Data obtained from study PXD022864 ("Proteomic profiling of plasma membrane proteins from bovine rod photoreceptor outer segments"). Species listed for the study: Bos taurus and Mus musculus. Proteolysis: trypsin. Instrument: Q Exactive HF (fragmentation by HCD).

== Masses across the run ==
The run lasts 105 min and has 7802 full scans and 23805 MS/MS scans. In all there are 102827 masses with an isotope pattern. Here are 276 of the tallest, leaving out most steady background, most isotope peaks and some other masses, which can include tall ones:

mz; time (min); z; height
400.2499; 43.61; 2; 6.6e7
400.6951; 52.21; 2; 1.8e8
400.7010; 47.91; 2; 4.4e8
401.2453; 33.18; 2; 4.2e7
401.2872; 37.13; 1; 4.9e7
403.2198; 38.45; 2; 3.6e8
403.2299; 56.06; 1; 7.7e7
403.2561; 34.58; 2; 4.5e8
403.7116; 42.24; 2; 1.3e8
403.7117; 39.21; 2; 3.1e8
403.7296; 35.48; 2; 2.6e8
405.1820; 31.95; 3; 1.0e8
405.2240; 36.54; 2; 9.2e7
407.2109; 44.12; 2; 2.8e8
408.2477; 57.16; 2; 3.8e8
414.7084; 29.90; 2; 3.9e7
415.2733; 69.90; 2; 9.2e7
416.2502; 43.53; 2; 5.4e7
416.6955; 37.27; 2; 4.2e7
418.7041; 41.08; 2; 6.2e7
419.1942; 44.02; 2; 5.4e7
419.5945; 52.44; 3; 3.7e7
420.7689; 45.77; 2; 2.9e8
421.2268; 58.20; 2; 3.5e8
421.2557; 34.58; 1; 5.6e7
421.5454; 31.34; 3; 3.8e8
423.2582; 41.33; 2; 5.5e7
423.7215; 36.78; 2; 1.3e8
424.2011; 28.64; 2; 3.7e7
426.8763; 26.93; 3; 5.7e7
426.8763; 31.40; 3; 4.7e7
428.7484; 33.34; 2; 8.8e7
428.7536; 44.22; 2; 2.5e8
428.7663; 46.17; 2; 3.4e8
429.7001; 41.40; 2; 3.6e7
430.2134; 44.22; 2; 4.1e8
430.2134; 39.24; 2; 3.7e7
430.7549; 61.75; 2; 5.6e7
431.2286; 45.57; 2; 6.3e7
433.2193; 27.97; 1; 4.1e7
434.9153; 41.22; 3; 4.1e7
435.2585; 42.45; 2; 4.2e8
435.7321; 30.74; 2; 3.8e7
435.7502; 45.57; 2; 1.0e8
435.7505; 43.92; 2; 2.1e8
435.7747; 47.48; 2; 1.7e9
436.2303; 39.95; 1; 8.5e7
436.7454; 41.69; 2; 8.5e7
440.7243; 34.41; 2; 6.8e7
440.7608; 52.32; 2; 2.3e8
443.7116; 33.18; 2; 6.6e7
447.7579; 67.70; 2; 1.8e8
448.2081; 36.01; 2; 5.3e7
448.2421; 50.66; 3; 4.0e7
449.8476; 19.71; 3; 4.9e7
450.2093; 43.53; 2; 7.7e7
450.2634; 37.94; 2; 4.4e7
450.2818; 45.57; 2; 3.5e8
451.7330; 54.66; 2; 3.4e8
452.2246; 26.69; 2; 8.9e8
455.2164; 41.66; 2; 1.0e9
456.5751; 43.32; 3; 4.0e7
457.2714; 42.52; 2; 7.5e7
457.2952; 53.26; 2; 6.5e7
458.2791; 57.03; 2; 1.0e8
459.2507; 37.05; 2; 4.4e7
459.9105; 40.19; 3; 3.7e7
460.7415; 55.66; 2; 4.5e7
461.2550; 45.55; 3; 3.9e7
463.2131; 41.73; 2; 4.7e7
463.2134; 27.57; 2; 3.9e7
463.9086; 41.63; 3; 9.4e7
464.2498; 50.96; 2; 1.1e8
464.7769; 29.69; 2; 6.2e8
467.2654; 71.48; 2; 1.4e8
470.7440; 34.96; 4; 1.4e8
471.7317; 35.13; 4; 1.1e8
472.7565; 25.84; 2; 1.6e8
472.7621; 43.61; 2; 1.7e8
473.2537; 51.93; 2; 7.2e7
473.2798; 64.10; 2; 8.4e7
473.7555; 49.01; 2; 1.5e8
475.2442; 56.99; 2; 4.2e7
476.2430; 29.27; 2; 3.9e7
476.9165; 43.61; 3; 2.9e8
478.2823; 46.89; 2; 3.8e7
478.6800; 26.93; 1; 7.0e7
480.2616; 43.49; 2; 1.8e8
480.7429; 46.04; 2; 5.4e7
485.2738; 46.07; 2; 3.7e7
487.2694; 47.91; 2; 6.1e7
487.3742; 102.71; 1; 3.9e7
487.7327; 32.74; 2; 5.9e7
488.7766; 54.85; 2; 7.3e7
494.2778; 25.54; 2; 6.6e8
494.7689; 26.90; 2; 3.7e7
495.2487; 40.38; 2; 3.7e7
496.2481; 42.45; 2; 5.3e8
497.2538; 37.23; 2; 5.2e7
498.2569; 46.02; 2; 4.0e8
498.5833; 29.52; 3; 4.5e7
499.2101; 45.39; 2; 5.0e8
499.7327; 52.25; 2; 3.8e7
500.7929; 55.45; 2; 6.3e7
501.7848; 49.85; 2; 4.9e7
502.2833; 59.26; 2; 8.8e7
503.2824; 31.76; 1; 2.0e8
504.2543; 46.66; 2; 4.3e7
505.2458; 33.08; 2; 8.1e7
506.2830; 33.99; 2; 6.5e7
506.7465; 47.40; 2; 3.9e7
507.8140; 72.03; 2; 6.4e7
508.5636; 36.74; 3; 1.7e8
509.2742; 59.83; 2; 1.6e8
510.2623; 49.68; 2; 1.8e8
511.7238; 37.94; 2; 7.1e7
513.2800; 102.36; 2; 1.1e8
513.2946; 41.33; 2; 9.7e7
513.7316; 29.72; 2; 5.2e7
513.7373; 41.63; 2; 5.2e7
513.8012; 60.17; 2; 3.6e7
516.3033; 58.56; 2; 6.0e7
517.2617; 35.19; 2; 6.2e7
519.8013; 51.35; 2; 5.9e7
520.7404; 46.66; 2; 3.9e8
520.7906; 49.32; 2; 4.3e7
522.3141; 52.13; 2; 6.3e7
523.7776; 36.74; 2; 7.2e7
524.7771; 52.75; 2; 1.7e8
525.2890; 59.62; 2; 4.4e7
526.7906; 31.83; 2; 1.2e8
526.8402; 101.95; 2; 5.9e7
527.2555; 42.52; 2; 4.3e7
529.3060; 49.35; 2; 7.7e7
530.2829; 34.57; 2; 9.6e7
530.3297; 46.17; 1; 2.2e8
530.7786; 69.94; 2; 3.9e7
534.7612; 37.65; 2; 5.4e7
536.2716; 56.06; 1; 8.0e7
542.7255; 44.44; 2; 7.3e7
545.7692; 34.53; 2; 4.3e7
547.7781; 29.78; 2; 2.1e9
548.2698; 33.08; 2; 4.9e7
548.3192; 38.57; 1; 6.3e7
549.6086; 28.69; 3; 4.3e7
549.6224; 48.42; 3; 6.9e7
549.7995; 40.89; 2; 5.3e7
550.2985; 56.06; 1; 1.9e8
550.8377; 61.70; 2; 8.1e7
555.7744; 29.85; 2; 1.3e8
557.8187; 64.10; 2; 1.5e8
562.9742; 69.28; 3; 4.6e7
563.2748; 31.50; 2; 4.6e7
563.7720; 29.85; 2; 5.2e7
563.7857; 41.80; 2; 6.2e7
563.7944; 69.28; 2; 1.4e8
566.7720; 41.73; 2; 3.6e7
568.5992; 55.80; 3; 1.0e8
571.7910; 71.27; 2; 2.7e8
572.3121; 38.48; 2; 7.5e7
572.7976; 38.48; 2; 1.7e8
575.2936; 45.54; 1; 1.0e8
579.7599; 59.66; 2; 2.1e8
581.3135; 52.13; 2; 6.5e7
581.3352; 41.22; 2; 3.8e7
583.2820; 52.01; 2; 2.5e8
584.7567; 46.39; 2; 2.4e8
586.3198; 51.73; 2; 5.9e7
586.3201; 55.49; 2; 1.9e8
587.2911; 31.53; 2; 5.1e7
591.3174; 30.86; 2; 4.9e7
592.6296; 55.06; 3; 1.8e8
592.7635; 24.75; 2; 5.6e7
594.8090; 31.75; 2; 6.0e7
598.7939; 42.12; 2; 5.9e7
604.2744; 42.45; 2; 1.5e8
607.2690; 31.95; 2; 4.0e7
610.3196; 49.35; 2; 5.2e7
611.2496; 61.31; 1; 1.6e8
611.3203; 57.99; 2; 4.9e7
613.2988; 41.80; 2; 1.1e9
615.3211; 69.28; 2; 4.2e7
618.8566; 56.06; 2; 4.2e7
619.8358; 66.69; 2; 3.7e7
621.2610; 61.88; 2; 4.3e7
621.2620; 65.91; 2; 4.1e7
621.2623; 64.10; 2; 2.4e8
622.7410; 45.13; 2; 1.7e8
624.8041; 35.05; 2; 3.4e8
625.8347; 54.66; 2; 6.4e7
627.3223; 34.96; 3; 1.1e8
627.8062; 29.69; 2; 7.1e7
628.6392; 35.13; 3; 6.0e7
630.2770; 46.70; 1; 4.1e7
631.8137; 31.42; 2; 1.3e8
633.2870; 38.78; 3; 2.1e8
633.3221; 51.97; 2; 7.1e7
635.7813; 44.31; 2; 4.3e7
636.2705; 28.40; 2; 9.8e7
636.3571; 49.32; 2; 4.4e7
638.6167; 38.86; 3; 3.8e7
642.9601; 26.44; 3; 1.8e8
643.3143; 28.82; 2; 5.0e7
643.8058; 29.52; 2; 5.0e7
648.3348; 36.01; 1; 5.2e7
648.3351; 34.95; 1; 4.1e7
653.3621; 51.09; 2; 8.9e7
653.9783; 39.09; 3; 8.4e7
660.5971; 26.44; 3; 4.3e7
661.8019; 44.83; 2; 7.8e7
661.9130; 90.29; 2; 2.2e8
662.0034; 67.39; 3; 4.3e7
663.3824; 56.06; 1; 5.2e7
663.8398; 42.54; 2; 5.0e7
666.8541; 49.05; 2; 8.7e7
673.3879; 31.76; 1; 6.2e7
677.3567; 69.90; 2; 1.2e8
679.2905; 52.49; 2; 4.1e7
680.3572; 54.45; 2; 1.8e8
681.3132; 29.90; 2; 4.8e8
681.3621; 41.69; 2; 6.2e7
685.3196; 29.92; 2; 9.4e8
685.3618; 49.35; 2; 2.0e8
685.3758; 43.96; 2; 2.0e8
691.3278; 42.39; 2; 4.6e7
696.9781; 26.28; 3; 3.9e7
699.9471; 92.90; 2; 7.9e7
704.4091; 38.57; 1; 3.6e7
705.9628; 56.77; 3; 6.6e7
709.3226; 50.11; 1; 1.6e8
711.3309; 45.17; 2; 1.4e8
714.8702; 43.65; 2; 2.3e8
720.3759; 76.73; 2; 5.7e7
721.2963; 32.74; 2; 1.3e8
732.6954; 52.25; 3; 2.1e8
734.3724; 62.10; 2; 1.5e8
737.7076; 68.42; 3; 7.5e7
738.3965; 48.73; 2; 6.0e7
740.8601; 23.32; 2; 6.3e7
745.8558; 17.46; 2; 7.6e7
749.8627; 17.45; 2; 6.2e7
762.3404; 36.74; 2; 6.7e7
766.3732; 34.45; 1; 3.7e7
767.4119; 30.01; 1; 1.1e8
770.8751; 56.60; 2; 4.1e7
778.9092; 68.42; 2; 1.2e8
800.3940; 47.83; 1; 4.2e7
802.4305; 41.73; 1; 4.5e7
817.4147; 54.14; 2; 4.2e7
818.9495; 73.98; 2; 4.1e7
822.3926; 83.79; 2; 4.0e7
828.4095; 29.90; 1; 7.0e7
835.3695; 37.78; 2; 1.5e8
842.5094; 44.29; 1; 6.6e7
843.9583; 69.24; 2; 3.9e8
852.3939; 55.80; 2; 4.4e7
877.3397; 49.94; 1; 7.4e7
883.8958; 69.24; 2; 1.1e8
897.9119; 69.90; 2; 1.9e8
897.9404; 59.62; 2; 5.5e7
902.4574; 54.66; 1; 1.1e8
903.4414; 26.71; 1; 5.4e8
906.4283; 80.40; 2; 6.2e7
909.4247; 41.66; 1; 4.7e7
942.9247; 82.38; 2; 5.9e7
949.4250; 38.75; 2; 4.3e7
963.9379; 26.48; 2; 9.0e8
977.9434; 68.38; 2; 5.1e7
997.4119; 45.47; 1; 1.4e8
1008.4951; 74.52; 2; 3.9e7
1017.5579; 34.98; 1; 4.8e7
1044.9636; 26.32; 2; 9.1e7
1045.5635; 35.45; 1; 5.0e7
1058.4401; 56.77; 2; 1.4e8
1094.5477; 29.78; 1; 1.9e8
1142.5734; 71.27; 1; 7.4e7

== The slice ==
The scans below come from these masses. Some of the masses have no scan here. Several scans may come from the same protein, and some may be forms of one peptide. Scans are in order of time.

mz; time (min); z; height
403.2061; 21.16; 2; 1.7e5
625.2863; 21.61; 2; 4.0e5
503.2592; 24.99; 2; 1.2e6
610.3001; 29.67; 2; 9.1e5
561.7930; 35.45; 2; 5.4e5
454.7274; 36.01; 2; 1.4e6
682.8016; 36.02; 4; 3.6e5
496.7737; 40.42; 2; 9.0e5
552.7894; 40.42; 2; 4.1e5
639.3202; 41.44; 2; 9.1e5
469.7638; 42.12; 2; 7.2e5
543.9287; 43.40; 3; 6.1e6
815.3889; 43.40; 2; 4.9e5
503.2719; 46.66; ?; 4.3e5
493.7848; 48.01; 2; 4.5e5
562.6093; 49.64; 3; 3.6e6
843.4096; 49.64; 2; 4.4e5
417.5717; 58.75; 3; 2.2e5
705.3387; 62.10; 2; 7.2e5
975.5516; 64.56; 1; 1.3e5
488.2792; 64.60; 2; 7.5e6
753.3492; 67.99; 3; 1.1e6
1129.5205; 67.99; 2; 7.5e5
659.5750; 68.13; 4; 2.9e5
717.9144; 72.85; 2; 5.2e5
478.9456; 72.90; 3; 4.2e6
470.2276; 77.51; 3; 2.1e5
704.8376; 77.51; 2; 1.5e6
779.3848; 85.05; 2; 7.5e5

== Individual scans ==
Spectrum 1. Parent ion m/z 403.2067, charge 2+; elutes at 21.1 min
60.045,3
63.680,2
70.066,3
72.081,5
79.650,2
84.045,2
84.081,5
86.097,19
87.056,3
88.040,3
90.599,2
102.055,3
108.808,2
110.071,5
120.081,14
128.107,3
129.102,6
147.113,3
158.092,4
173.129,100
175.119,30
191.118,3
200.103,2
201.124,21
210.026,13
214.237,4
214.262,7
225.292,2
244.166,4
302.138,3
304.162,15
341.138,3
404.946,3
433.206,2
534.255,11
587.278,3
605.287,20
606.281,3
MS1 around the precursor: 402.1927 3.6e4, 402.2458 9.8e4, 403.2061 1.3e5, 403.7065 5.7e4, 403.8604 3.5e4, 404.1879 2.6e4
Leading candidate: SLATEER
Estimated probability: 99%
From: Regulator of G-protein signaling 9-binding protein (Rgs9bp, Q148R9) (or a close relative)
Fragment ions:
60.045,a1
84.045,imm E-H2O
86.097,imm L/I
102.055,imm E
158.092,y1-NH3
173.129,a2
175.119,y1
201.124,b2
244.166,a3
302.138,internal-ATE
304.162,y2
433.206,y3
534.255,y4
587.278,y5-H2O
605.287,y5

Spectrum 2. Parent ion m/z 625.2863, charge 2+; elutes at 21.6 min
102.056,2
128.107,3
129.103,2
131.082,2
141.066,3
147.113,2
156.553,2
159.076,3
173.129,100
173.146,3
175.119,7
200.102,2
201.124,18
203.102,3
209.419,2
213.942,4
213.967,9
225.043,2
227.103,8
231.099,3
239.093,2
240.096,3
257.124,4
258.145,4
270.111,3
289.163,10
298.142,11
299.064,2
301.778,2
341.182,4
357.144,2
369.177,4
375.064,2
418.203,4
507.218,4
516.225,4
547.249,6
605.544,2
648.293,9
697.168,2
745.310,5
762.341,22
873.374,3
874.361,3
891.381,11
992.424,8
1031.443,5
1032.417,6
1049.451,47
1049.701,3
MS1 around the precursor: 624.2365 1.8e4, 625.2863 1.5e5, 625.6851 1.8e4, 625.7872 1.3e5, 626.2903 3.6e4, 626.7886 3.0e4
Leading candidate: SIGTENTEENR
Estimated probability: 99%
From: Fructose-bisphosphate aldolase A (Aldoa, P05064)
Fragment ions:
102.056,imm E
131.082,internal-GT-CO
141.066,internal-GT-H2O
159.076,internal-GT
173.129,a2
175.119,y1
201.124,b2
203.102,internal-TE-CO
231.099,internal-TE
258.145,b3
289.163,y2
341.182,b4-H2O
418.203,y3
516.225,y9-H2O++
547.249,y4
648.293,y5
745.310,y6-NH3
762.341,y6
873.374,y7-H2O
874.361,y7-NH3
891.381,y7
992.424,y8
1031.443,y9-H2O
1032.417,y9-NH3
1049.451,y9

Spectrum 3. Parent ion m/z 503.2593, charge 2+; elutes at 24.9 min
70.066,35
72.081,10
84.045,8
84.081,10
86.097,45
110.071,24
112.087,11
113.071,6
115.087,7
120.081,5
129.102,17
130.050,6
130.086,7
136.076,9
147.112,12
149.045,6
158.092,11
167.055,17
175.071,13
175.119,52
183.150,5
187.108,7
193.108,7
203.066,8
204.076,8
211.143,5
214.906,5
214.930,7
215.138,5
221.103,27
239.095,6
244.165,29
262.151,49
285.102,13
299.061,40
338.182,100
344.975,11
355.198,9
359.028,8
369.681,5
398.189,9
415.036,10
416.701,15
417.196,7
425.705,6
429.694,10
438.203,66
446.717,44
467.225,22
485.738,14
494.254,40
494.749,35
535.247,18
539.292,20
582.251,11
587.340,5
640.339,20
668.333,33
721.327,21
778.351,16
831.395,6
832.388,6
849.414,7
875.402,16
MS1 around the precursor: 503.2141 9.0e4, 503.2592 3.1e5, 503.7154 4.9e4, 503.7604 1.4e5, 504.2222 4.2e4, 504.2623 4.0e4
Leading candidate: LPGRDEYR
Estimated probability: 99%
From: Interphotoreceptor matrix proteoglycan 2 (Impg2, Q80XH2)
Fragment ions:
70.066,imm P
84.045,imm E-H2O
86.097,imm L/I
112.087,imm R-NH3
136.076,imm Y
158.092,y1-NH3
175.119,y1
183.150,a2
211.143,b2
338.182,y2
369.681,y5++
398.189,y6++
438.203,y7-NH3++
446.717,y7++
467.225,y3
494.254,p-H2O++
494.749,p-NH3++
539.292,b5
582.251,y4
640.339,a6
668.333,b6
721.327,y5-NH3
778.351,y6-NH3
831.395,b7
875.402,y7-NH3

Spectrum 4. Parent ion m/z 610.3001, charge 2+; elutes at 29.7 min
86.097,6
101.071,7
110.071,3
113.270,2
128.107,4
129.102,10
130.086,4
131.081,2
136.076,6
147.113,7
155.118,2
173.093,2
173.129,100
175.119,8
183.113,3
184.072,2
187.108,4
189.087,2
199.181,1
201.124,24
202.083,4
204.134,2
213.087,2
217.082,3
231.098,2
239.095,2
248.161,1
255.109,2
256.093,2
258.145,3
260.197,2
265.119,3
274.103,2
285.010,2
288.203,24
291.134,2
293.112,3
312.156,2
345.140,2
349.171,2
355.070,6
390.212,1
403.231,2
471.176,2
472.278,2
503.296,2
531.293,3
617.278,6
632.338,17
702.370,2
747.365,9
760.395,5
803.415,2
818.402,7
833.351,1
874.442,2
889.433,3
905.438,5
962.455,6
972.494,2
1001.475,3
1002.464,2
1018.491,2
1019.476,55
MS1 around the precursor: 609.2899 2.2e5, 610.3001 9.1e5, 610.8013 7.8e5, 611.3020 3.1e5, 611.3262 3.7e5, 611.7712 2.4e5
Leading candidate: TVGGSADTQDLR
Estimated probability: 99%
From: Regulator of G-protein signaling 9-binding protein (Rgs9bp, Q148R9)
Fragment ions:
86.097,imm L/I
101.071,imm Q
173.129,a2
175.119,y1
183.113,b2-H2O
184.072,internal-GGS-H2O
189.087,internal-DT-CO
201.124,b2
202.083,internal-GGS
217.082,internal-DT
256.093,internal-SAD-H2O
258.145,b3
274.103,internal-SAD
288.203,y2
345.140,internal-DTQ
403.231,y3
531.293,y4
632.338,y5
747.365,y6
818.402,y7
905.438,y8
962.455,y9
1001.475,y10-H2O
1019.476,y10

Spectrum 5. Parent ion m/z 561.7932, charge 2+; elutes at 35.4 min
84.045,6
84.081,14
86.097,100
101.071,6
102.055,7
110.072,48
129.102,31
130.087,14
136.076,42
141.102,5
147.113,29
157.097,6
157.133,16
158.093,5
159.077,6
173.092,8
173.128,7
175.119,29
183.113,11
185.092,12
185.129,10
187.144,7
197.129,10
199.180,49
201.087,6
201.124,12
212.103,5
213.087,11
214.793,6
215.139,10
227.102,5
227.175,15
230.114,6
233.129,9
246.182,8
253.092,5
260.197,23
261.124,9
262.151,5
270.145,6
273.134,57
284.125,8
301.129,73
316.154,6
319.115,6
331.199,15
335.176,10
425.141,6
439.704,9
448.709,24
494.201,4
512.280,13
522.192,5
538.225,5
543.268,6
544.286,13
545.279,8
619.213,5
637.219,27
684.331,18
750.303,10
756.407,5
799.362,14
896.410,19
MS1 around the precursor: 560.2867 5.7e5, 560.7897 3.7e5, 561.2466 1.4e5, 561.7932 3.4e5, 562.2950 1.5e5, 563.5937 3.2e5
Leading candidate: ILPDGDHDLK
Estimated probability: 99%
From: Fructose-bisphosphate aldolase A (Aldoa, P05064) (or a close relative)
Fragment ions:
84.081,imm K-NH3
86.097,imm L/I
110.072,imm H
129.102,y1-H2O
130.087,y1-NH3
147.113,y1
199.180,a2
227.175,b2
260.197,y2
425.141,internal-DGDH
439.704,y8-H2O++
448.709,y8++
512.280,y4
522.192,internal-PDGDH
637.219,internal-PDGDHD
684.331,y6
799.362,y7
896.410,y8

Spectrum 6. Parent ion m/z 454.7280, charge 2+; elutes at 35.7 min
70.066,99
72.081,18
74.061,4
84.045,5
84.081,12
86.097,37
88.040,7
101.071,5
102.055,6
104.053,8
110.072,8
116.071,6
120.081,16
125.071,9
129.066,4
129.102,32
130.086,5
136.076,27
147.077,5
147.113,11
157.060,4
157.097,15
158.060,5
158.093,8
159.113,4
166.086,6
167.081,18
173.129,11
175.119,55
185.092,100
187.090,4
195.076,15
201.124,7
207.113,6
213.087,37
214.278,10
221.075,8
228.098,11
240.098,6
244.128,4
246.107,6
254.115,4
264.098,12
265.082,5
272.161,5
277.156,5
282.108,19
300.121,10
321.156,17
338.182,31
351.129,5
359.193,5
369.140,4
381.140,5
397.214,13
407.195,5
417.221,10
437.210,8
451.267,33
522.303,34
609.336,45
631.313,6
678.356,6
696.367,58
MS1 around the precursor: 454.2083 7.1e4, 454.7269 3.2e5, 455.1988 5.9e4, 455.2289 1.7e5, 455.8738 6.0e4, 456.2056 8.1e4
Leading candidate: DPSSALYR
Estimated probability: 99%
From: Interphotoreceptor matrix proteoglycan 2 (Impg2, Q80XH2)
Fragment ions:
70.066,imm P
86.097,imm L/I
88.040,a1
136.076,imm Y
158.093,y1-NH3
175.119,y1
185.092,a2
195.076,b2-H2O
213.087,b2
228.098,internal-SSA-H2O
246.107,internal-SSA
272.161,internal-SAL
277.156,internal-LY
282.108,b3-H2O
300.121,b3
321.156,y2-NH3
338.182,y2
359.193,internal-SSAL
369.140,b4-H2O
397.214,y7++
451.267,y3
522.303,y4
609.336,y5
678.356,y6-H2O
696.367,y6

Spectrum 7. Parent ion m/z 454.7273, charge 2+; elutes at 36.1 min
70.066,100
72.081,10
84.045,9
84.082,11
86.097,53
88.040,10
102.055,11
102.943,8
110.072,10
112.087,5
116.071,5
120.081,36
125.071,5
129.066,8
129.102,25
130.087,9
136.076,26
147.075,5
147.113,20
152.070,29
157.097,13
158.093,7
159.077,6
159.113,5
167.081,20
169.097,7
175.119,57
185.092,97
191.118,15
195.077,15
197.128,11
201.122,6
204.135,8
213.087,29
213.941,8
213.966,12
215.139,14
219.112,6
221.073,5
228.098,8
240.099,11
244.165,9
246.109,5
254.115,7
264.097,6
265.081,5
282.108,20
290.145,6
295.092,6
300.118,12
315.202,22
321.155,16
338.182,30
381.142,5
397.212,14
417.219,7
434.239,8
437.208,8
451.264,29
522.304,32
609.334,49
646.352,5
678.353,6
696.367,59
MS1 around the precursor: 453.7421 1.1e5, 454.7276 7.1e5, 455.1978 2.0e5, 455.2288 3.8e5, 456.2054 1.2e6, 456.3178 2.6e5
The same precursor as scan 6 and at about the same time. The peaks in common include scan 6's b3, y1, y2, y3, y4, y5, y6 and y7++.
Leading candidate: DPSSALYR
Estimated probability: 99%
From: Interphotoreceptor matrix proteoglycan 2 (Impg2, Q80XH2)
Fragment ions:
70.066,imm P
86.097,imm L/I
88.040,a1
112.087,imm R-NH3
136.076,imm Y
158.093,y1-NH3
159.077,internal-SA
175.119,y1
185.092,a2
195.077,b2-H2O
213.087,b2
228.098,internal-SSA-H2O
246.109,internal-SSA
282.108,b3-H2O
300.118,b3
321.155,y2-NH3
338.182,y2
397.212,y7++
434.239,y3-NH3
451.264,y3
522.304,y4
609.334,y5
678.353,y6-H2O
696.367,y6

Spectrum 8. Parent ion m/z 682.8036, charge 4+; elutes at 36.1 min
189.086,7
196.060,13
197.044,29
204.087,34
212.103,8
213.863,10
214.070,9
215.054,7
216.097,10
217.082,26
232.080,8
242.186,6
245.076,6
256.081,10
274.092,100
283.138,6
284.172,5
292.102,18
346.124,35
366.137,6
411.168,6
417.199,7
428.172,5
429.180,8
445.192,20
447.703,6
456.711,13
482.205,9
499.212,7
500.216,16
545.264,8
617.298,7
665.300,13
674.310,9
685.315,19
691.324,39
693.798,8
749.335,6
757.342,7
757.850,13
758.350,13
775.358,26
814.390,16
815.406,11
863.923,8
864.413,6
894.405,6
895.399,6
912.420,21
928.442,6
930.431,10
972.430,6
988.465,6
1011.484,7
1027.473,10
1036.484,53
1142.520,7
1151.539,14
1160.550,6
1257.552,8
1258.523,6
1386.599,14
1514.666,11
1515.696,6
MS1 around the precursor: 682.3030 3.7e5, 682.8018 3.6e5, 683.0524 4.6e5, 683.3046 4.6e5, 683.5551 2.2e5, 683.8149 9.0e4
Leading candidate: TDEVLKEDMVHTESSSHK, carrying O-linked sugar of composition HexNAc1Hex1NeuAc1 (+656.228 Da) at an undetermined site
Estimated probability: 90%
From: Interphotoreceptor matrix proteoglycan 2 (Impg2, Q80XH2)
Fragment ions:
189.086,a2
204.087,oxonium HexNAc
217.082,b2
242.186,internal-LK
245.076,internal-DE
274.092,oxonium NeuAc-H2O
284.172,y2
292.102,oxonium NeuAc
346.124,b3
366.137,oxonium HexHexNAc
417.199,a4
445.192,b4
447.703,y8-H2O++
456.711,y8++
545.264,y5
674.310,y6
691.324,b12-NH3++
693.798,y12++
749.335,y13-NH3++
757.342,y7-H2O
757.850,y13++
758.350,y13++ isotope
775.358,y7
814.390,y14++
815.406,b7
863.923,y15++
894.405,y8-H2O
895.399,y8-NH3
912.420,y8
928.442,y16++
930.431,b8
1011.484,y9
1036.484,Y0++
1142.520,y10
1160.550,b10
1257.552,y11
1386.599,y12

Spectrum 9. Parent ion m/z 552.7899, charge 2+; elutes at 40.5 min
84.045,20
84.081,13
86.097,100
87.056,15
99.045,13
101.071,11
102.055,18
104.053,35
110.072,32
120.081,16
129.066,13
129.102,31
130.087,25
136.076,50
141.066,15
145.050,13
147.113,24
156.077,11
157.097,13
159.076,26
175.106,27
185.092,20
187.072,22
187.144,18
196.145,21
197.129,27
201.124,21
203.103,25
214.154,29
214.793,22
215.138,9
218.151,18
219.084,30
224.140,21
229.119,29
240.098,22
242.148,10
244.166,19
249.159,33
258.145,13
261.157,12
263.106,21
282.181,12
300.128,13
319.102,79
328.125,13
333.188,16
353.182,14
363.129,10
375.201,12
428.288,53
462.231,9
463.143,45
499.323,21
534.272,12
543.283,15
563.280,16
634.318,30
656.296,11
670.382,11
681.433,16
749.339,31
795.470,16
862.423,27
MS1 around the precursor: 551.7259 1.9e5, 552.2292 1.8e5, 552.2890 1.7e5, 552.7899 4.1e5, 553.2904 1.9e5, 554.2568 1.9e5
Leading candidate: QLLDATETGR with an M+1 precursor
Estimated probability: 95%
From: Interphotoreceptor matrix proteoglycan 2 (Impg2, Q80XH2)
Fragment ions:
84.045,imm E-H2O
86.097,imm L/I
101.071,a1
102.055,imm E
214.154,a2
224.140,b2-H2O
242.148,b2
333.188,y3
462.231,y4
543.283,p-H2O++
563.280,y5
634.318,y6
749.339,y7
862.423,y8

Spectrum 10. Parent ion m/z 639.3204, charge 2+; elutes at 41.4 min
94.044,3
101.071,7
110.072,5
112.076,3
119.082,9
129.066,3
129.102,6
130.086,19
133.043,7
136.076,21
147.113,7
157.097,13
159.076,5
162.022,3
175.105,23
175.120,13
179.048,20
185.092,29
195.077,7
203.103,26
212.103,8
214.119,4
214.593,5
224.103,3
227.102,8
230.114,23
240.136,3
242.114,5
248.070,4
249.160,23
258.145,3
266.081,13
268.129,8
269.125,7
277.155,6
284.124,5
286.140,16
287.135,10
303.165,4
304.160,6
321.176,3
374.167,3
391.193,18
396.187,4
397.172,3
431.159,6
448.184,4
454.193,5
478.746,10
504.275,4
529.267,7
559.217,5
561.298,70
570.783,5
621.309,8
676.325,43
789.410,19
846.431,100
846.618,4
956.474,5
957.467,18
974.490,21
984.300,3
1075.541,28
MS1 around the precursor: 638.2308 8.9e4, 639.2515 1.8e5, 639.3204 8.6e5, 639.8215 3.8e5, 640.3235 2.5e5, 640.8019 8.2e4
Leading candidate: TTTQGLDGLSER
Estimated probability: 99%
From: Fructose-bisphosphate aldolase A (Aldoa, P05064)
Fragment ions:
101.071,imm Q
175.105,a2
175.120,y1
185.092,b2-H2O
203.103,b2
212.103,internal-TQ-H2O
230.114,internal-TQ
240.136,internal-GLS-H2O
258.145,internal-GLS
286.140,b3-H2O
287.135,y2-NH3
304.160,y2
374.167,y3-NH3
391.193,y3
478.746,y9-H2O++
504.275,y4
529.267,y10-H2O++
561.298,y5
676.325,y6
789.410,y7
846.431,y8
956.474,b10-H2O
1075.541,y10

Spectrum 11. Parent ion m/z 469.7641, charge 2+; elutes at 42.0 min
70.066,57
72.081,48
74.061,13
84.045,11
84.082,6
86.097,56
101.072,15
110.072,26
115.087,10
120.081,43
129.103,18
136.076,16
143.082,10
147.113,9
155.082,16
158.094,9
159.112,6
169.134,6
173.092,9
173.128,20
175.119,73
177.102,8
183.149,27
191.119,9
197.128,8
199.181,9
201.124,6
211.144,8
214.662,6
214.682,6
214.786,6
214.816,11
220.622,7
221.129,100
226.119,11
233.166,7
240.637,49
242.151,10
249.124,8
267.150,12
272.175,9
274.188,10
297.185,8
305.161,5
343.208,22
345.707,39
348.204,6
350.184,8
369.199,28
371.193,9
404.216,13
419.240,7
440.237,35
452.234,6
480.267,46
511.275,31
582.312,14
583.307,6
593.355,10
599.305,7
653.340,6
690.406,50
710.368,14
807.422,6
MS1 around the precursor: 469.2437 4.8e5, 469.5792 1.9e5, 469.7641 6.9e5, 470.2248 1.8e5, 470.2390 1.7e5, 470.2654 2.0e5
Leading candidate: TFPLHAPR
Estimated probability: 99%
From: Regulator of G-protein signaling 9-binding protein (Rgs9bp, Q148R9)
Fragment ions:
70.066,imm P
74.061,a1
86.097,imm L/I
110.072,imm H
120.081,imm F
158.094,y1-NH3
175.119,y1
183.149,internal-PL-CO
211.144,internal-PL
221.129,a2
240.637,y4++
249.124,b2
272.175,y2
297.185,y5++
343.208,y3
345.707,y6++
348.204,internal-PLH
419.240,y7++
480.267,y4
593.355,y5
690.406,y6

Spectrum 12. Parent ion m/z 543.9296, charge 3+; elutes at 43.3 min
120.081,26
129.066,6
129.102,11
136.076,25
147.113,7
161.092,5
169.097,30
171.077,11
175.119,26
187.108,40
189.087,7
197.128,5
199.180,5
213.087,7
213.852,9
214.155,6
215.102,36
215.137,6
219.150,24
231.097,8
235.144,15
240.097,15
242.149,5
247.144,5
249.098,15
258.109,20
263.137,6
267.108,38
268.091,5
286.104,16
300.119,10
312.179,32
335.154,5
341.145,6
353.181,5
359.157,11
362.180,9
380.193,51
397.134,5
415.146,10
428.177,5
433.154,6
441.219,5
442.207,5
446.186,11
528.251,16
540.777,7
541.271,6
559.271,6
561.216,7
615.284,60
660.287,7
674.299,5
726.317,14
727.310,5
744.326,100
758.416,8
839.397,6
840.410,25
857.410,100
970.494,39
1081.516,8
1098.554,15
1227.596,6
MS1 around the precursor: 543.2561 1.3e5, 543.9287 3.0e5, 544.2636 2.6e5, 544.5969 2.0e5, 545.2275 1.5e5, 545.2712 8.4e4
Leading candidate: VDSTEQIIESSEHR
Estimated probability: 99%
From: Interphotoreceptor matrix proteoglycan 2 (Impg2, Q80XH2)
Fragment ions:
161.092,internal-ST-CO
171.077,internal-ST-H2O
175.119,y1
187.108,a2
189.087,internal-ST
213.087,internal-TE-H2O
214.155,internal-QI-CO
215.102,b2
231.097,internal-TE
240.097,internal-EQ-H2O
242.149,internal-QI
249.098,internal-EH-H2O
258.109,internal-EQ
267.108,internal-EH
312.179,y2
341.145,internal-TEQ-H2O
359.157,internal-TEQ
433.154,internal-DSTE
441.219,y3
446.186,internal-STEQ
528.251,y4
540.777,y9-H2O++
541.271,y9-NH3++
615.284,y5
660.287,b6
726.317,y6-H2O
744.326,y6
839.397,y7-H2O
857.410,y7
970.494,y8
1098.554,y9
1227.596,y10

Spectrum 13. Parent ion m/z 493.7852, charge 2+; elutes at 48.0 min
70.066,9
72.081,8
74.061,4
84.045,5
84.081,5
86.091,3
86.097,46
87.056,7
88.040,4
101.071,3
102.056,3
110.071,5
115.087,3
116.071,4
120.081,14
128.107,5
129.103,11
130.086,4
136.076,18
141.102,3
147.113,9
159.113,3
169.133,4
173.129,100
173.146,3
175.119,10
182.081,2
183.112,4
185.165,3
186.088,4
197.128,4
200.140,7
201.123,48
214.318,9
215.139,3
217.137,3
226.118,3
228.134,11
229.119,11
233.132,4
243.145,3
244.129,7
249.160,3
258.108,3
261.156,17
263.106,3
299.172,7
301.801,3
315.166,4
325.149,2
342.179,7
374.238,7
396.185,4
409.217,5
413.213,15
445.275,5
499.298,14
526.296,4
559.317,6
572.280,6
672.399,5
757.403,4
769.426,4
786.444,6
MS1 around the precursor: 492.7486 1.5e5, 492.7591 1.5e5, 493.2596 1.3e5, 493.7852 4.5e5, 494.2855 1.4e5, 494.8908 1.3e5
Leading candidate: SINLNAINK
Estimated probability: 99%
From: Fructose-bisphosphate aldolase A (Aldoa, P05064)
Fragment ions:
84.081,imm K-NH3
86.097,imm L/I
87.056,imm N
129.103,y1-H2O
130.086,y1-NH3
147.113,y1
173.129,a2
183.112,b2-H2O
186.088,internal-NA
200.140,internal-IN-CO
201.123,b2
228.134,internal-IN
243.145,y2-H2O
244.129,y2-NH3
261.156,y2
299.172,internal-LNA
315.166,b3
374.238,y3
413.213,internal-NLNA
445.275,y4
559.317,y5
672.399,y6
769.426,y7-NH3
786.444,y7

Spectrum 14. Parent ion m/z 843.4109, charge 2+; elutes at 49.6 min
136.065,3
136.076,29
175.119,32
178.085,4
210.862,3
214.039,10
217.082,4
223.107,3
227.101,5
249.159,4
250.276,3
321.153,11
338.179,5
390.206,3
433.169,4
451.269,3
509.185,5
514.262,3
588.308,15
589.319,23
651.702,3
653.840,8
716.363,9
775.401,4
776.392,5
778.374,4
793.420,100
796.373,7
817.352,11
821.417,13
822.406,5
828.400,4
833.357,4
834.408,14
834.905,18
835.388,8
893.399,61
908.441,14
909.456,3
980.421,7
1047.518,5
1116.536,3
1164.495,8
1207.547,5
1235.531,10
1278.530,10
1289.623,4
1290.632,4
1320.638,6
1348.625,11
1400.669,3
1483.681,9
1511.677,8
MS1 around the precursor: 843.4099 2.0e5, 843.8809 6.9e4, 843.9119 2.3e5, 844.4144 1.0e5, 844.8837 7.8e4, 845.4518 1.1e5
Relative to scan 6, the neutral mass is about 777.37 Da heavier. The peaks in common include scan 6's y1, y2 and y3.
Leading candidate: YSEELRDPSSALYR
Estimated probability: 99%
From: Interphotoreceptor matrix proteoglycan 2 (Impg2, Q80XH2)
Fragment ions:
136.076,imm Y
175.119,y1
217.082,internal-SE
223.107,a2
321.153,y2-NH3
338.179,y2
451.269,y3
509.185,b4
514.262,internal-ELRD
589.319,y10++
653.840,y11++
775.401,y7-H2O
776.392,y7-NH3
778.374,b6
793.420,y7
834.408,p-H2O++
834.905,p-NH3++
893.399,b7
908.441,y8
1047.518,y9-NH3
1164.495,b10
1235.531,b11
1289.623,y11-NH3
1290.632,y11-NH3 isotope
1320.638,a12
1348.625,b12
1511.677,b13

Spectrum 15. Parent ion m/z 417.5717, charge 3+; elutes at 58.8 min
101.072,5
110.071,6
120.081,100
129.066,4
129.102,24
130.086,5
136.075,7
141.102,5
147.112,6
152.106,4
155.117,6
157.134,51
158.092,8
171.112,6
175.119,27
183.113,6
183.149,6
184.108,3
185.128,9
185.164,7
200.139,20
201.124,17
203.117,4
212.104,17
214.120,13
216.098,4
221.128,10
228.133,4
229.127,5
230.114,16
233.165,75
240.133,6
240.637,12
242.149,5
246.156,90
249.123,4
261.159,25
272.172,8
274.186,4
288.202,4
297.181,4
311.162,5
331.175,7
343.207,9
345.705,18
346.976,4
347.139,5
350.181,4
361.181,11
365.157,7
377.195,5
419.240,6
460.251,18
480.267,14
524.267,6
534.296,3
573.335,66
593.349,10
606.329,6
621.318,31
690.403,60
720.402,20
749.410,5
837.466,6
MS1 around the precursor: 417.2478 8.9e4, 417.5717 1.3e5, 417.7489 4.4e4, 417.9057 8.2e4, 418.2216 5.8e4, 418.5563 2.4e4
Compared with scan 11, this peptide measures about 312.18 Da heavier. The peaks in common include scan 11's y3, y4, y4++, y5, y5++, y6, y6++ and y7++.
Leading candidate: ALGATFPLHAPR
Estimated probability: 99%
From: Regulator of G-protein signaling 9-binding protein (Rgs9bp, Q148R9)
Fragment ions:
110.071,imm H
120.081,imm F
157.134,a2
158.092,y1-NH3
175.119,y1
185.128,b2
212.104,internal-GAT-H2O
230.114,internal-GAT
240.637,y4++
242.149,b3
272.172,y2
297.181,y5++
343.207,y3
345.705,y6++
419.240,y7++
480.267,y4
593.349,y5
690.403,y6
837.466,y7

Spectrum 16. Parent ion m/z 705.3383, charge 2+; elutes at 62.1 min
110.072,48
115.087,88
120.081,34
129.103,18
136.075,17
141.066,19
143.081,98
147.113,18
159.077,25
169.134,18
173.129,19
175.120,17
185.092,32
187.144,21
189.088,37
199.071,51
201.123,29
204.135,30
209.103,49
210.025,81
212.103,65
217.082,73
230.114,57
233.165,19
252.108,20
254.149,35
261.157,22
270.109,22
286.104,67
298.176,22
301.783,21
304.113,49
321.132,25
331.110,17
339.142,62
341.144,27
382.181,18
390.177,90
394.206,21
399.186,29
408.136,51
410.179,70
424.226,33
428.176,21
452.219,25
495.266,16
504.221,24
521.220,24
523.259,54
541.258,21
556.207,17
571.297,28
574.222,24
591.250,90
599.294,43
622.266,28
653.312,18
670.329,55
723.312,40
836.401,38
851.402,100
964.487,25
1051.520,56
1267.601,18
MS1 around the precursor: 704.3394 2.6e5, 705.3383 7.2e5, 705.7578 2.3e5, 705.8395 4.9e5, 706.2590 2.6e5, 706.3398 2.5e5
Leading candidate: AASESLFISNHAY
Estimated probability: 99%
From: Fructose-bisphosphate aldolase A (Aldoa, P05064)
Fragment ions:
110.072,imm H
115.087,a2
120.081,imm F
136.075,imm Y
143.081,b2
212.103,b3-H2O
230.114,b3
286.104,internal-SES-H2O
304.113,internal-SES
321.132,internal-SNH-H2O
339.142,internal-SNH
341.144,b4-H2O
390.177,y3
410.179,internal-SNHA
428.176,b5-H2O
504.221,y4
541.258,b6-H2O
574.222,y5-NH3
591.250,y5
851.402,y7
964.487,y8
1051.520,y9
1267.601,y11

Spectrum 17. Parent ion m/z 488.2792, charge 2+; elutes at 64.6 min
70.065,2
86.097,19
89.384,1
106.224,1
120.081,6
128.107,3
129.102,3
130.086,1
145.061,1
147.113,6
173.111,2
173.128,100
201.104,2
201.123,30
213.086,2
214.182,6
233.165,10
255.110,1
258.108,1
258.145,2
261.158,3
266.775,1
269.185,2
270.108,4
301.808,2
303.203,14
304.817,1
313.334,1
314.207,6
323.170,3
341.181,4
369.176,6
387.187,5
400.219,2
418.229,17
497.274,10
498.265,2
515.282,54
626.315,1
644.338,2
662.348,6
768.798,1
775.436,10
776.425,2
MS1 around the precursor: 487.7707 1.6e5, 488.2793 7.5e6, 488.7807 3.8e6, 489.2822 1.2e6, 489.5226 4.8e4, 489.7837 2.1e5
Leading candidate: SILFPN(+0.98)GVK
Estimated probability: 99%
From: Interphotoreceptor matrix proteoglycan 2 (Impg2, Q80XH2)
Fragment ions:
70.065,imm P
86.097,imm L/I
120.081,imm F
129.102,y1-H2O
130.086,y1-NH3
147.113,y1
173.128,a2
201.104,y4-NH3++
201.123,b2
213.086,internal-PN(+0.98)
233.165,internal-LF-CO
258.145,y5++
261.158,internal-LF
270.108,internal-PN(+0.98)G
303.203,y3
314.207,b3
369.176,internal-PN(+0.98)GV
400.219,y4-H2O
418.229,y4
515.282,y5
662.348,y6
775.436,y7

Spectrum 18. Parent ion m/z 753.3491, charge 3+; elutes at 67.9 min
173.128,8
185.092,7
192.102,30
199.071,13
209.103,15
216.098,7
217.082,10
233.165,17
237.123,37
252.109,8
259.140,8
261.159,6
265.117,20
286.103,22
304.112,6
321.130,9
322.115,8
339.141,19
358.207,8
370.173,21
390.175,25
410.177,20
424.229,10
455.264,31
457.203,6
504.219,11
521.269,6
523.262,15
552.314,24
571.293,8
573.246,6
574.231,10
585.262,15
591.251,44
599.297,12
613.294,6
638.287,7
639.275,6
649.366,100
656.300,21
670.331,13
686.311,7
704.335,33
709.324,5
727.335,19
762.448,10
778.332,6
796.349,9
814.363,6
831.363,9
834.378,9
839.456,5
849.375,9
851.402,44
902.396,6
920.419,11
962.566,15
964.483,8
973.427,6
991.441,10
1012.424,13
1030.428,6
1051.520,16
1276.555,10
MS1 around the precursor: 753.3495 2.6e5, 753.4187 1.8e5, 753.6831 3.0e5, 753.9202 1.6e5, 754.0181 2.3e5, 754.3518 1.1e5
Against scan 16, this peptide measures about 848.36 Da heavier. Shared peaks include that scan's y3, y4, y5, y7, y8 and y9. Moved by the same mass: that scan's b2 to 991.441 (b11 here).
Leading candidate: YTPSGQSGAAASESLFISNHAY
Estimated probability: 99%
From: Fructose-bisphosphate aldolase A (Aldoa, P05064)
Fragment ions:
237.123,a2
265.117,b2
286.103,internal-SES-H2O
304.112,internal-SES
321.130,internal-SNH-H2O
339.141,internal-SNH
370.173,internal-PSGQ
390.175,y3
410.177,internal-SNHA
457.203,internal-PSGQS
504.219,y4
573.246,y5-H2O
574.231,y5-NH3
591.251,y5
704.335,y6
778.332,b8
831.363,b9-H2O
834.378,y7-NH3
849.375,b9
851.402,y7
902.396,b10-H2O
920.419,b10
964.483,y8
973.427,b11-H2O
991.441,b11
1051.520,y9
1276.555,b14-H2O
Probably co-isolated: ASGTGGLSLLPPPPGGK (2+), giving b3 216.098, y4 358.207, y6 552.314, y7 649.366, y8 762.448, y10 962.566

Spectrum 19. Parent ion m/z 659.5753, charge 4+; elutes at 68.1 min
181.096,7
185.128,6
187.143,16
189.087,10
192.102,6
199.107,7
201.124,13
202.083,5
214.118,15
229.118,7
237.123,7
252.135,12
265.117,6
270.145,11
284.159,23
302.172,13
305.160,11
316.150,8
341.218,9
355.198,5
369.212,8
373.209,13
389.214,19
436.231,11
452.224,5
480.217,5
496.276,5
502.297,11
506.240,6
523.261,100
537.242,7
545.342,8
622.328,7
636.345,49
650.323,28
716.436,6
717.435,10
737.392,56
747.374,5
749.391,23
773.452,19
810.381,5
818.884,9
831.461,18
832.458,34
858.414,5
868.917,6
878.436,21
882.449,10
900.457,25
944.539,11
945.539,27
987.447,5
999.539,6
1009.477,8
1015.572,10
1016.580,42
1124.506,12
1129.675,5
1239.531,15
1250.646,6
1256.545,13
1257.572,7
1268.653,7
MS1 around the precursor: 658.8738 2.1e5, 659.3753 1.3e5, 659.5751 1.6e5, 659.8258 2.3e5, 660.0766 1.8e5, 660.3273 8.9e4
Leading candidate: VENHGLVEMDDKPTAVYTISNFR
Estimated probability: 99%
From: Interphotoreceptor matrix proteoglycan 2 (Impg2, Q80XH2)
Fragment ions:
181.096,internal-PT-H2O
199.107,internal-PT
201.124,a2
202.083,internal-SN
229.118,b2
237.123,internal-YT-CO
252.135,internal-PTA-H2O
265.117,internal-YT
270.145,internal-PTA
305.160,y2-NH3
369.212,internal-PTAV
436.231,y3
452.224,a4
480.217,b4
506.240,y4-NH3
523.261,y4
537.242,b5
622.328,a6
636.345,y5
650.323,b6
737.392,y6
749.391,b7
810.381,b15-NH3++
818.884,b15++
878.436,b8
882.449,y7-H2O
900.457,y7
1009.477,b9
1124.506,b10
1239.531,b11
1250.646,y11-H2O
1268.653,y11
Probably co-isolated: TSIAIDTIINQK (2+), giving b2 189.087, b3 302.172, b4 373.209, y3 389.214, y4 502.297, y7 831.461, y8 944.539, y9 1015.572

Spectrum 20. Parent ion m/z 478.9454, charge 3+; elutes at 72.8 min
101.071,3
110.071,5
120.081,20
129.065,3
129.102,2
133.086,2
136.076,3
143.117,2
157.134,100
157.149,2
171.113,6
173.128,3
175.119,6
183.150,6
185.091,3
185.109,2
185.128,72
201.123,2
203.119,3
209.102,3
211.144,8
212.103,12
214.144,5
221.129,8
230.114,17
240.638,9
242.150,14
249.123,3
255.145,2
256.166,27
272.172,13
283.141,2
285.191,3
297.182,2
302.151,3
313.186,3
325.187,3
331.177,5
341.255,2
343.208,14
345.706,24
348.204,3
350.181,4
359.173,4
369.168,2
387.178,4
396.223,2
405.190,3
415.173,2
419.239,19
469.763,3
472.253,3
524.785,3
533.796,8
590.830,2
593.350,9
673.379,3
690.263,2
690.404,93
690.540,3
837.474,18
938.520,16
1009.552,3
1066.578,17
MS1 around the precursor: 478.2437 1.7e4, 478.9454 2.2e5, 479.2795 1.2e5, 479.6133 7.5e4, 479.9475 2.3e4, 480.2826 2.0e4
Compared with scan 15, the neutral mass is about 184.12 Da heavier. The peaks in common include scan 15's y3, y4++, y5, y5++, y6, y6++, y7 and y7++.
Leading candidate: ALALGATFPLHAPR
Estimated probability: 99%
From: Regulator of G-protein signaling 9-binding protein (Rgs9bp, Q148R9)
Fragment ions:
101.071,internal-GA-CO
110.071,imm H
120.081,imm F
129.065,internal-GA
143.117,internal-LG-CO
157.134,a2
171.113,internal-LG
175.119,y1
183.150,internal-PL-CO
185.128,b2
209.102,internal-HA
211.144,internal-PL
212.103,internal-GAT-H2O
221.129,internal-TF-CO
230.114,internal-GAT
240.638,y4++
242.150,internal-ALG
249.123,internal-TF
255.145,y2-NH3
256.166,b3
272.172,y2
297.182,y5++
313.186,internal-ALGA
343.208,y3
345.706,y6++
348.204,internal-PLH
419.239,y7++
469.763,y8++
524.785,y10-H2O++
533.796,y10++
593.350,y5
673.379,y6-NH3
690.404,y6
837.474,y7
938.520,y8
1009.552,y9
1066.578,y10

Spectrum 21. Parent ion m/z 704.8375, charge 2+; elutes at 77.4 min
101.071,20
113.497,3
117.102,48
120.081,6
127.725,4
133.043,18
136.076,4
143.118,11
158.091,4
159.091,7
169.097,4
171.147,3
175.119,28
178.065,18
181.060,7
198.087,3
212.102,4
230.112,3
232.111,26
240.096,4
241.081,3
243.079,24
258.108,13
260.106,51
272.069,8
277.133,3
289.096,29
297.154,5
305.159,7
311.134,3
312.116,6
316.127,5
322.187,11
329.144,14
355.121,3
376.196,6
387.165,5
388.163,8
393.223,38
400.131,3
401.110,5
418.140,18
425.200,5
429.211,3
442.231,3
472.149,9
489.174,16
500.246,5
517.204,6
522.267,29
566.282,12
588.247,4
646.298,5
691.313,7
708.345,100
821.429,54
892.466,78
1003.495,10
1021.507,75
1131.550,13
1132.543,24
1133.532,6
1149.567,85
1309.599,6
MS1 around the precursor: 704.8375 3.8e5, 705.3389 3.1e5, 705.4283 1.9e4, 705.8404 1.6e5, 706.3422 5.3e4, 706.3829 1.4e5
Leading candidate: VC(+57.02)QEAIWEAFR
Estimated probability: 99%
From: Interphotoreceptor matrix proteoglycan 2 (Impg2, Q80XH2)
Fragment ions:
101.071,imm Q
120.081,imm F
133.043,imm C(cam)
158.091,y1-NH3
159.091,imm W
175.119,y1
230.112,internal-QE-CO
232.111,a2
240.096,internal-QE-H2O
258.108,internal-QE
260.106,b2
289.096,internal-C(+57.02)Q
305.159,y2-NH3
311.134,internal-QEA-H2O
316.127,internal-WE
322.187,y2
329.144,internal-QEA
376.196,y3-NH3
387.165,internal-WEA
388.163,b3
393.223,y3
400.131,internal-C(+57.02)QE-H2O
418.140,internal-C(+57.02)QE
429.211,internal-IWE
442.231,internal-QEAI
489.174,internal-C(+57.02)QEA
500.246,internal-EAIW
517.204,b4
522.267,y4
566.282,y9-H2O++
588.247,b5
646.298,y10-H2O++
691.313,y5-NH3
708.345,y5
821.429,y6
892.466,y7
1003.495,y8-H2O
1021.507,y8
1131.550,y9-H2O
1132.543,y9-NH3
1149.567,y9
1309.599,y10

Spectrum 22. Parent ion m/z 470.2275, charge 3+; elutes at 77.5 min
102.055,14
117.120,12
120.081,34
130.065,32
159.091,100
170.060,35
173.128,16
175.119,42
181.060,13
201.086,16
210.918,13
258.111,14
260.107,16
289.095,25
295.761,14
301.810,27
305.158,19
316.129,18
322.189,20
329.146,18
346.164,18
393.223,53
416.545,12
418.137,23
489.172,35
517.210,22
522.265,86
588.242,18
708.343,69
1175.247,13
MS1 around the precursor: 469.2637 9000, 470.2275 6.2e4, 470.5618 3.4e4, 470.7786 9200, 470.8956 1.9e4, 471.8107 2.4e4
The same neutral mass as scan 21, at another charge and at about the same time. Recurring here: that scan's b2, b4, b5, y1, y2, y3, y4 and y5.
Leading candidate: VC(+57.02)QEAIWEAFR
Estimated probability: 99%
From: Interphotoreceptor matrix proteoglycan 2 (Impg2, Q80XH2)
Fragment ions:
102.055,imm E
120.081,imm F
159.091,imm W
175.119,y1
201.086,internal-EA
258.111,internal-QE
260.107,b2
289.095,internal-C(+57.02)Q
305.158,y2-NH3
316.129,internal-WE
322.189,y2
329.146,internal-QEA
346.164,y5-NH3++
393.223,y3
418.137,internal-C(+57.02)QE
489.172,internal-C(+57.02)QEA
517.210,b4
522.265,y4
588.242,b5
708.343,y5

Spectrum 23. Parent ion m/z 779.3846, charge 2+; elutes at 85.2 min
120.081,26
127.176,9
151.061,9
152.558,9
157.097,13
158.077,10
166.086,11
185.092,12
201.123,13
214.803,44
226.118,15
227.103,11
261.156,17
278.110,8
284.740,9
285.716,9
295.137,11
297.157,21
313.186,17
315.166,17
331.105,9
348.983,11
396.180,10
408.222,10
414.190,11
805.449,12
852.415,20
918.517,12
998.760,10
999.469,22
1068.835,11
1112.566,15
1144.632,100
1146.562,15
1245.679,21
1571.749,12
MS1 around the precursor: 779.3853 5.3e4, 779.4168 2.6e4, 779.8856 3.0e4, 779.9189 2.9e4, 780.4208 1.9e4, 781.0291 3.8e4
Leading candidate: VTNMLFSEDLFNK
Estimated probability: 99%
From: Interphotoreceptor matrix proteoglycan 2 (Impg2, Q80XH2)
Fragment ions:
120.081,imm F
201.123,b2
261.156,y2
297.157,b3-H2O
315.166,b3
408.222,y3
852.415,y7
999.469,y8
1112.566,y9

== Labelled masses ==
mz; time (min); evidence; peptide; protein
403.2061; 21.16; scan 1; SLATEER; Rgs9bp (or a close relative)
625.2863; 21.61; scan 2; SIGTENTEENR; Aldoa
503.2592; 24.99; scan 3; LPGRDEYR; Impg2
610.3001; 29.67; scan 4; TVGGSADTQDLR; Rgs9bp
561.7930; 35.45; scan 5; ILPDGDHDLK; Aldoa (or a close relative)
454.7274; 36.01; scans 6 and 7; DPSSALYR; Impg2
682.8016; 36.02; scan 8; TDEVLKEDMVHTESSSHK with O-linked sugar of composition HexNAc1Hex1NeuAc1 (+656.228 Da) (unlocalised); Impg2
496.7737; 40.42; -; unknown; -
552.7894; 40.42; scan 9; QLLDATETGR with an M+1 precursor; Impg2
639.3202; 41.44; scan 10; TTTQGLDGLSER; Aldoa
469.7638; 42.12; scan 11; TFPLHAPR; Rgs9bp
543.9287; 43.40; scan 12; VDSTEQIIESSEHR; Impg2
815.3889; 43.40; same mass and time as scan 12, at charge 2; VDSTEQIIESSEHR; Impg2
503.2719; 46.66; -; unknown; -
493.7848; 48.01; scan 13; SINLNAINK; Aldoa
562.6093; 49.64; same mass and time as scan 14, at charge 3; YSEELRDPSSALYR; Impg2
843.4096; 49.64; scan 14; YSEELRDPSSALYR; Impg2
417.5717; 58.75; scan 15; ALGATFPLHAPR; Rgs9bp
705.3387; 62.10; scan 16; AASESLFISNHAY; Aldoa
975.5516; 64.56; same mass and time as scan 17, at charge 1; SILFPN(+0.98)GVK; Impg2
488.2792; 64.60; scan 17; SILFPN(+0.98)GVK; Impg2
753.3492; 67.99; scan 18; YTPSGQSGAAASESLFISNHAY; Aldoa
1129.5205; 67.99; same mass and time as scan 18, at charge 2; YTPSGQSGAAASESLFISNHAY; Aldoa
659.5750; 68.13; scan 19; VENHGLVEMDDKPTAVYTISNFR; Impg2
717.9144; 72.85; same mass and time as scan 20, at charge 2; ALALGATFPLHAPR; Rgs9bp
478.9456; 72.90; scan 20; ALALGATFPLHAPR; Rgs9bp
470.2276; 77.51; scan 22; VC(+57.02)QEAIWEAFR; Impg2
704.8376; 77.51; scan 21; VC(+57.02)QEAIWEAFR; Impg2
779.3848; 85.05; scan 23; VTNMLFSEDLFNK; Impg2

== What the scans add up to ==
- Scans 1, 4, 11, 15 and 20: 5 peptides of Regulator of G-protein signaling 9-binding protein (Rgs9bp, Q148R9). These scans cover residues 26-37, 66-72 and 96-109 of its 237 residues. 1 of the peptides could also come from a close relative.
- Scans 2, 5, 10, 13, 16 and 18: 6 peptides of Fructose-bisphosphate aldolase A (Aldoa, P05064). These scans cover residues 46-56, 123-134, 191-200, 281-289 and 343-364 of its 364 residues. 1 of the peptides could also come from a close relative.
- Scans 3, 6, 7, 8, 9, 12, 14, 17, 19, 21, 22 and 23: 10 peptides of Interphotoreceptor matrix proteoglycan 2 (Impg2, Q80XH2). These scans cover residues 57-66, 75-83, 105-115, 121-128, 250-263, 329-351, 661-674, 742-759 and 910-922 of its 1243 residues.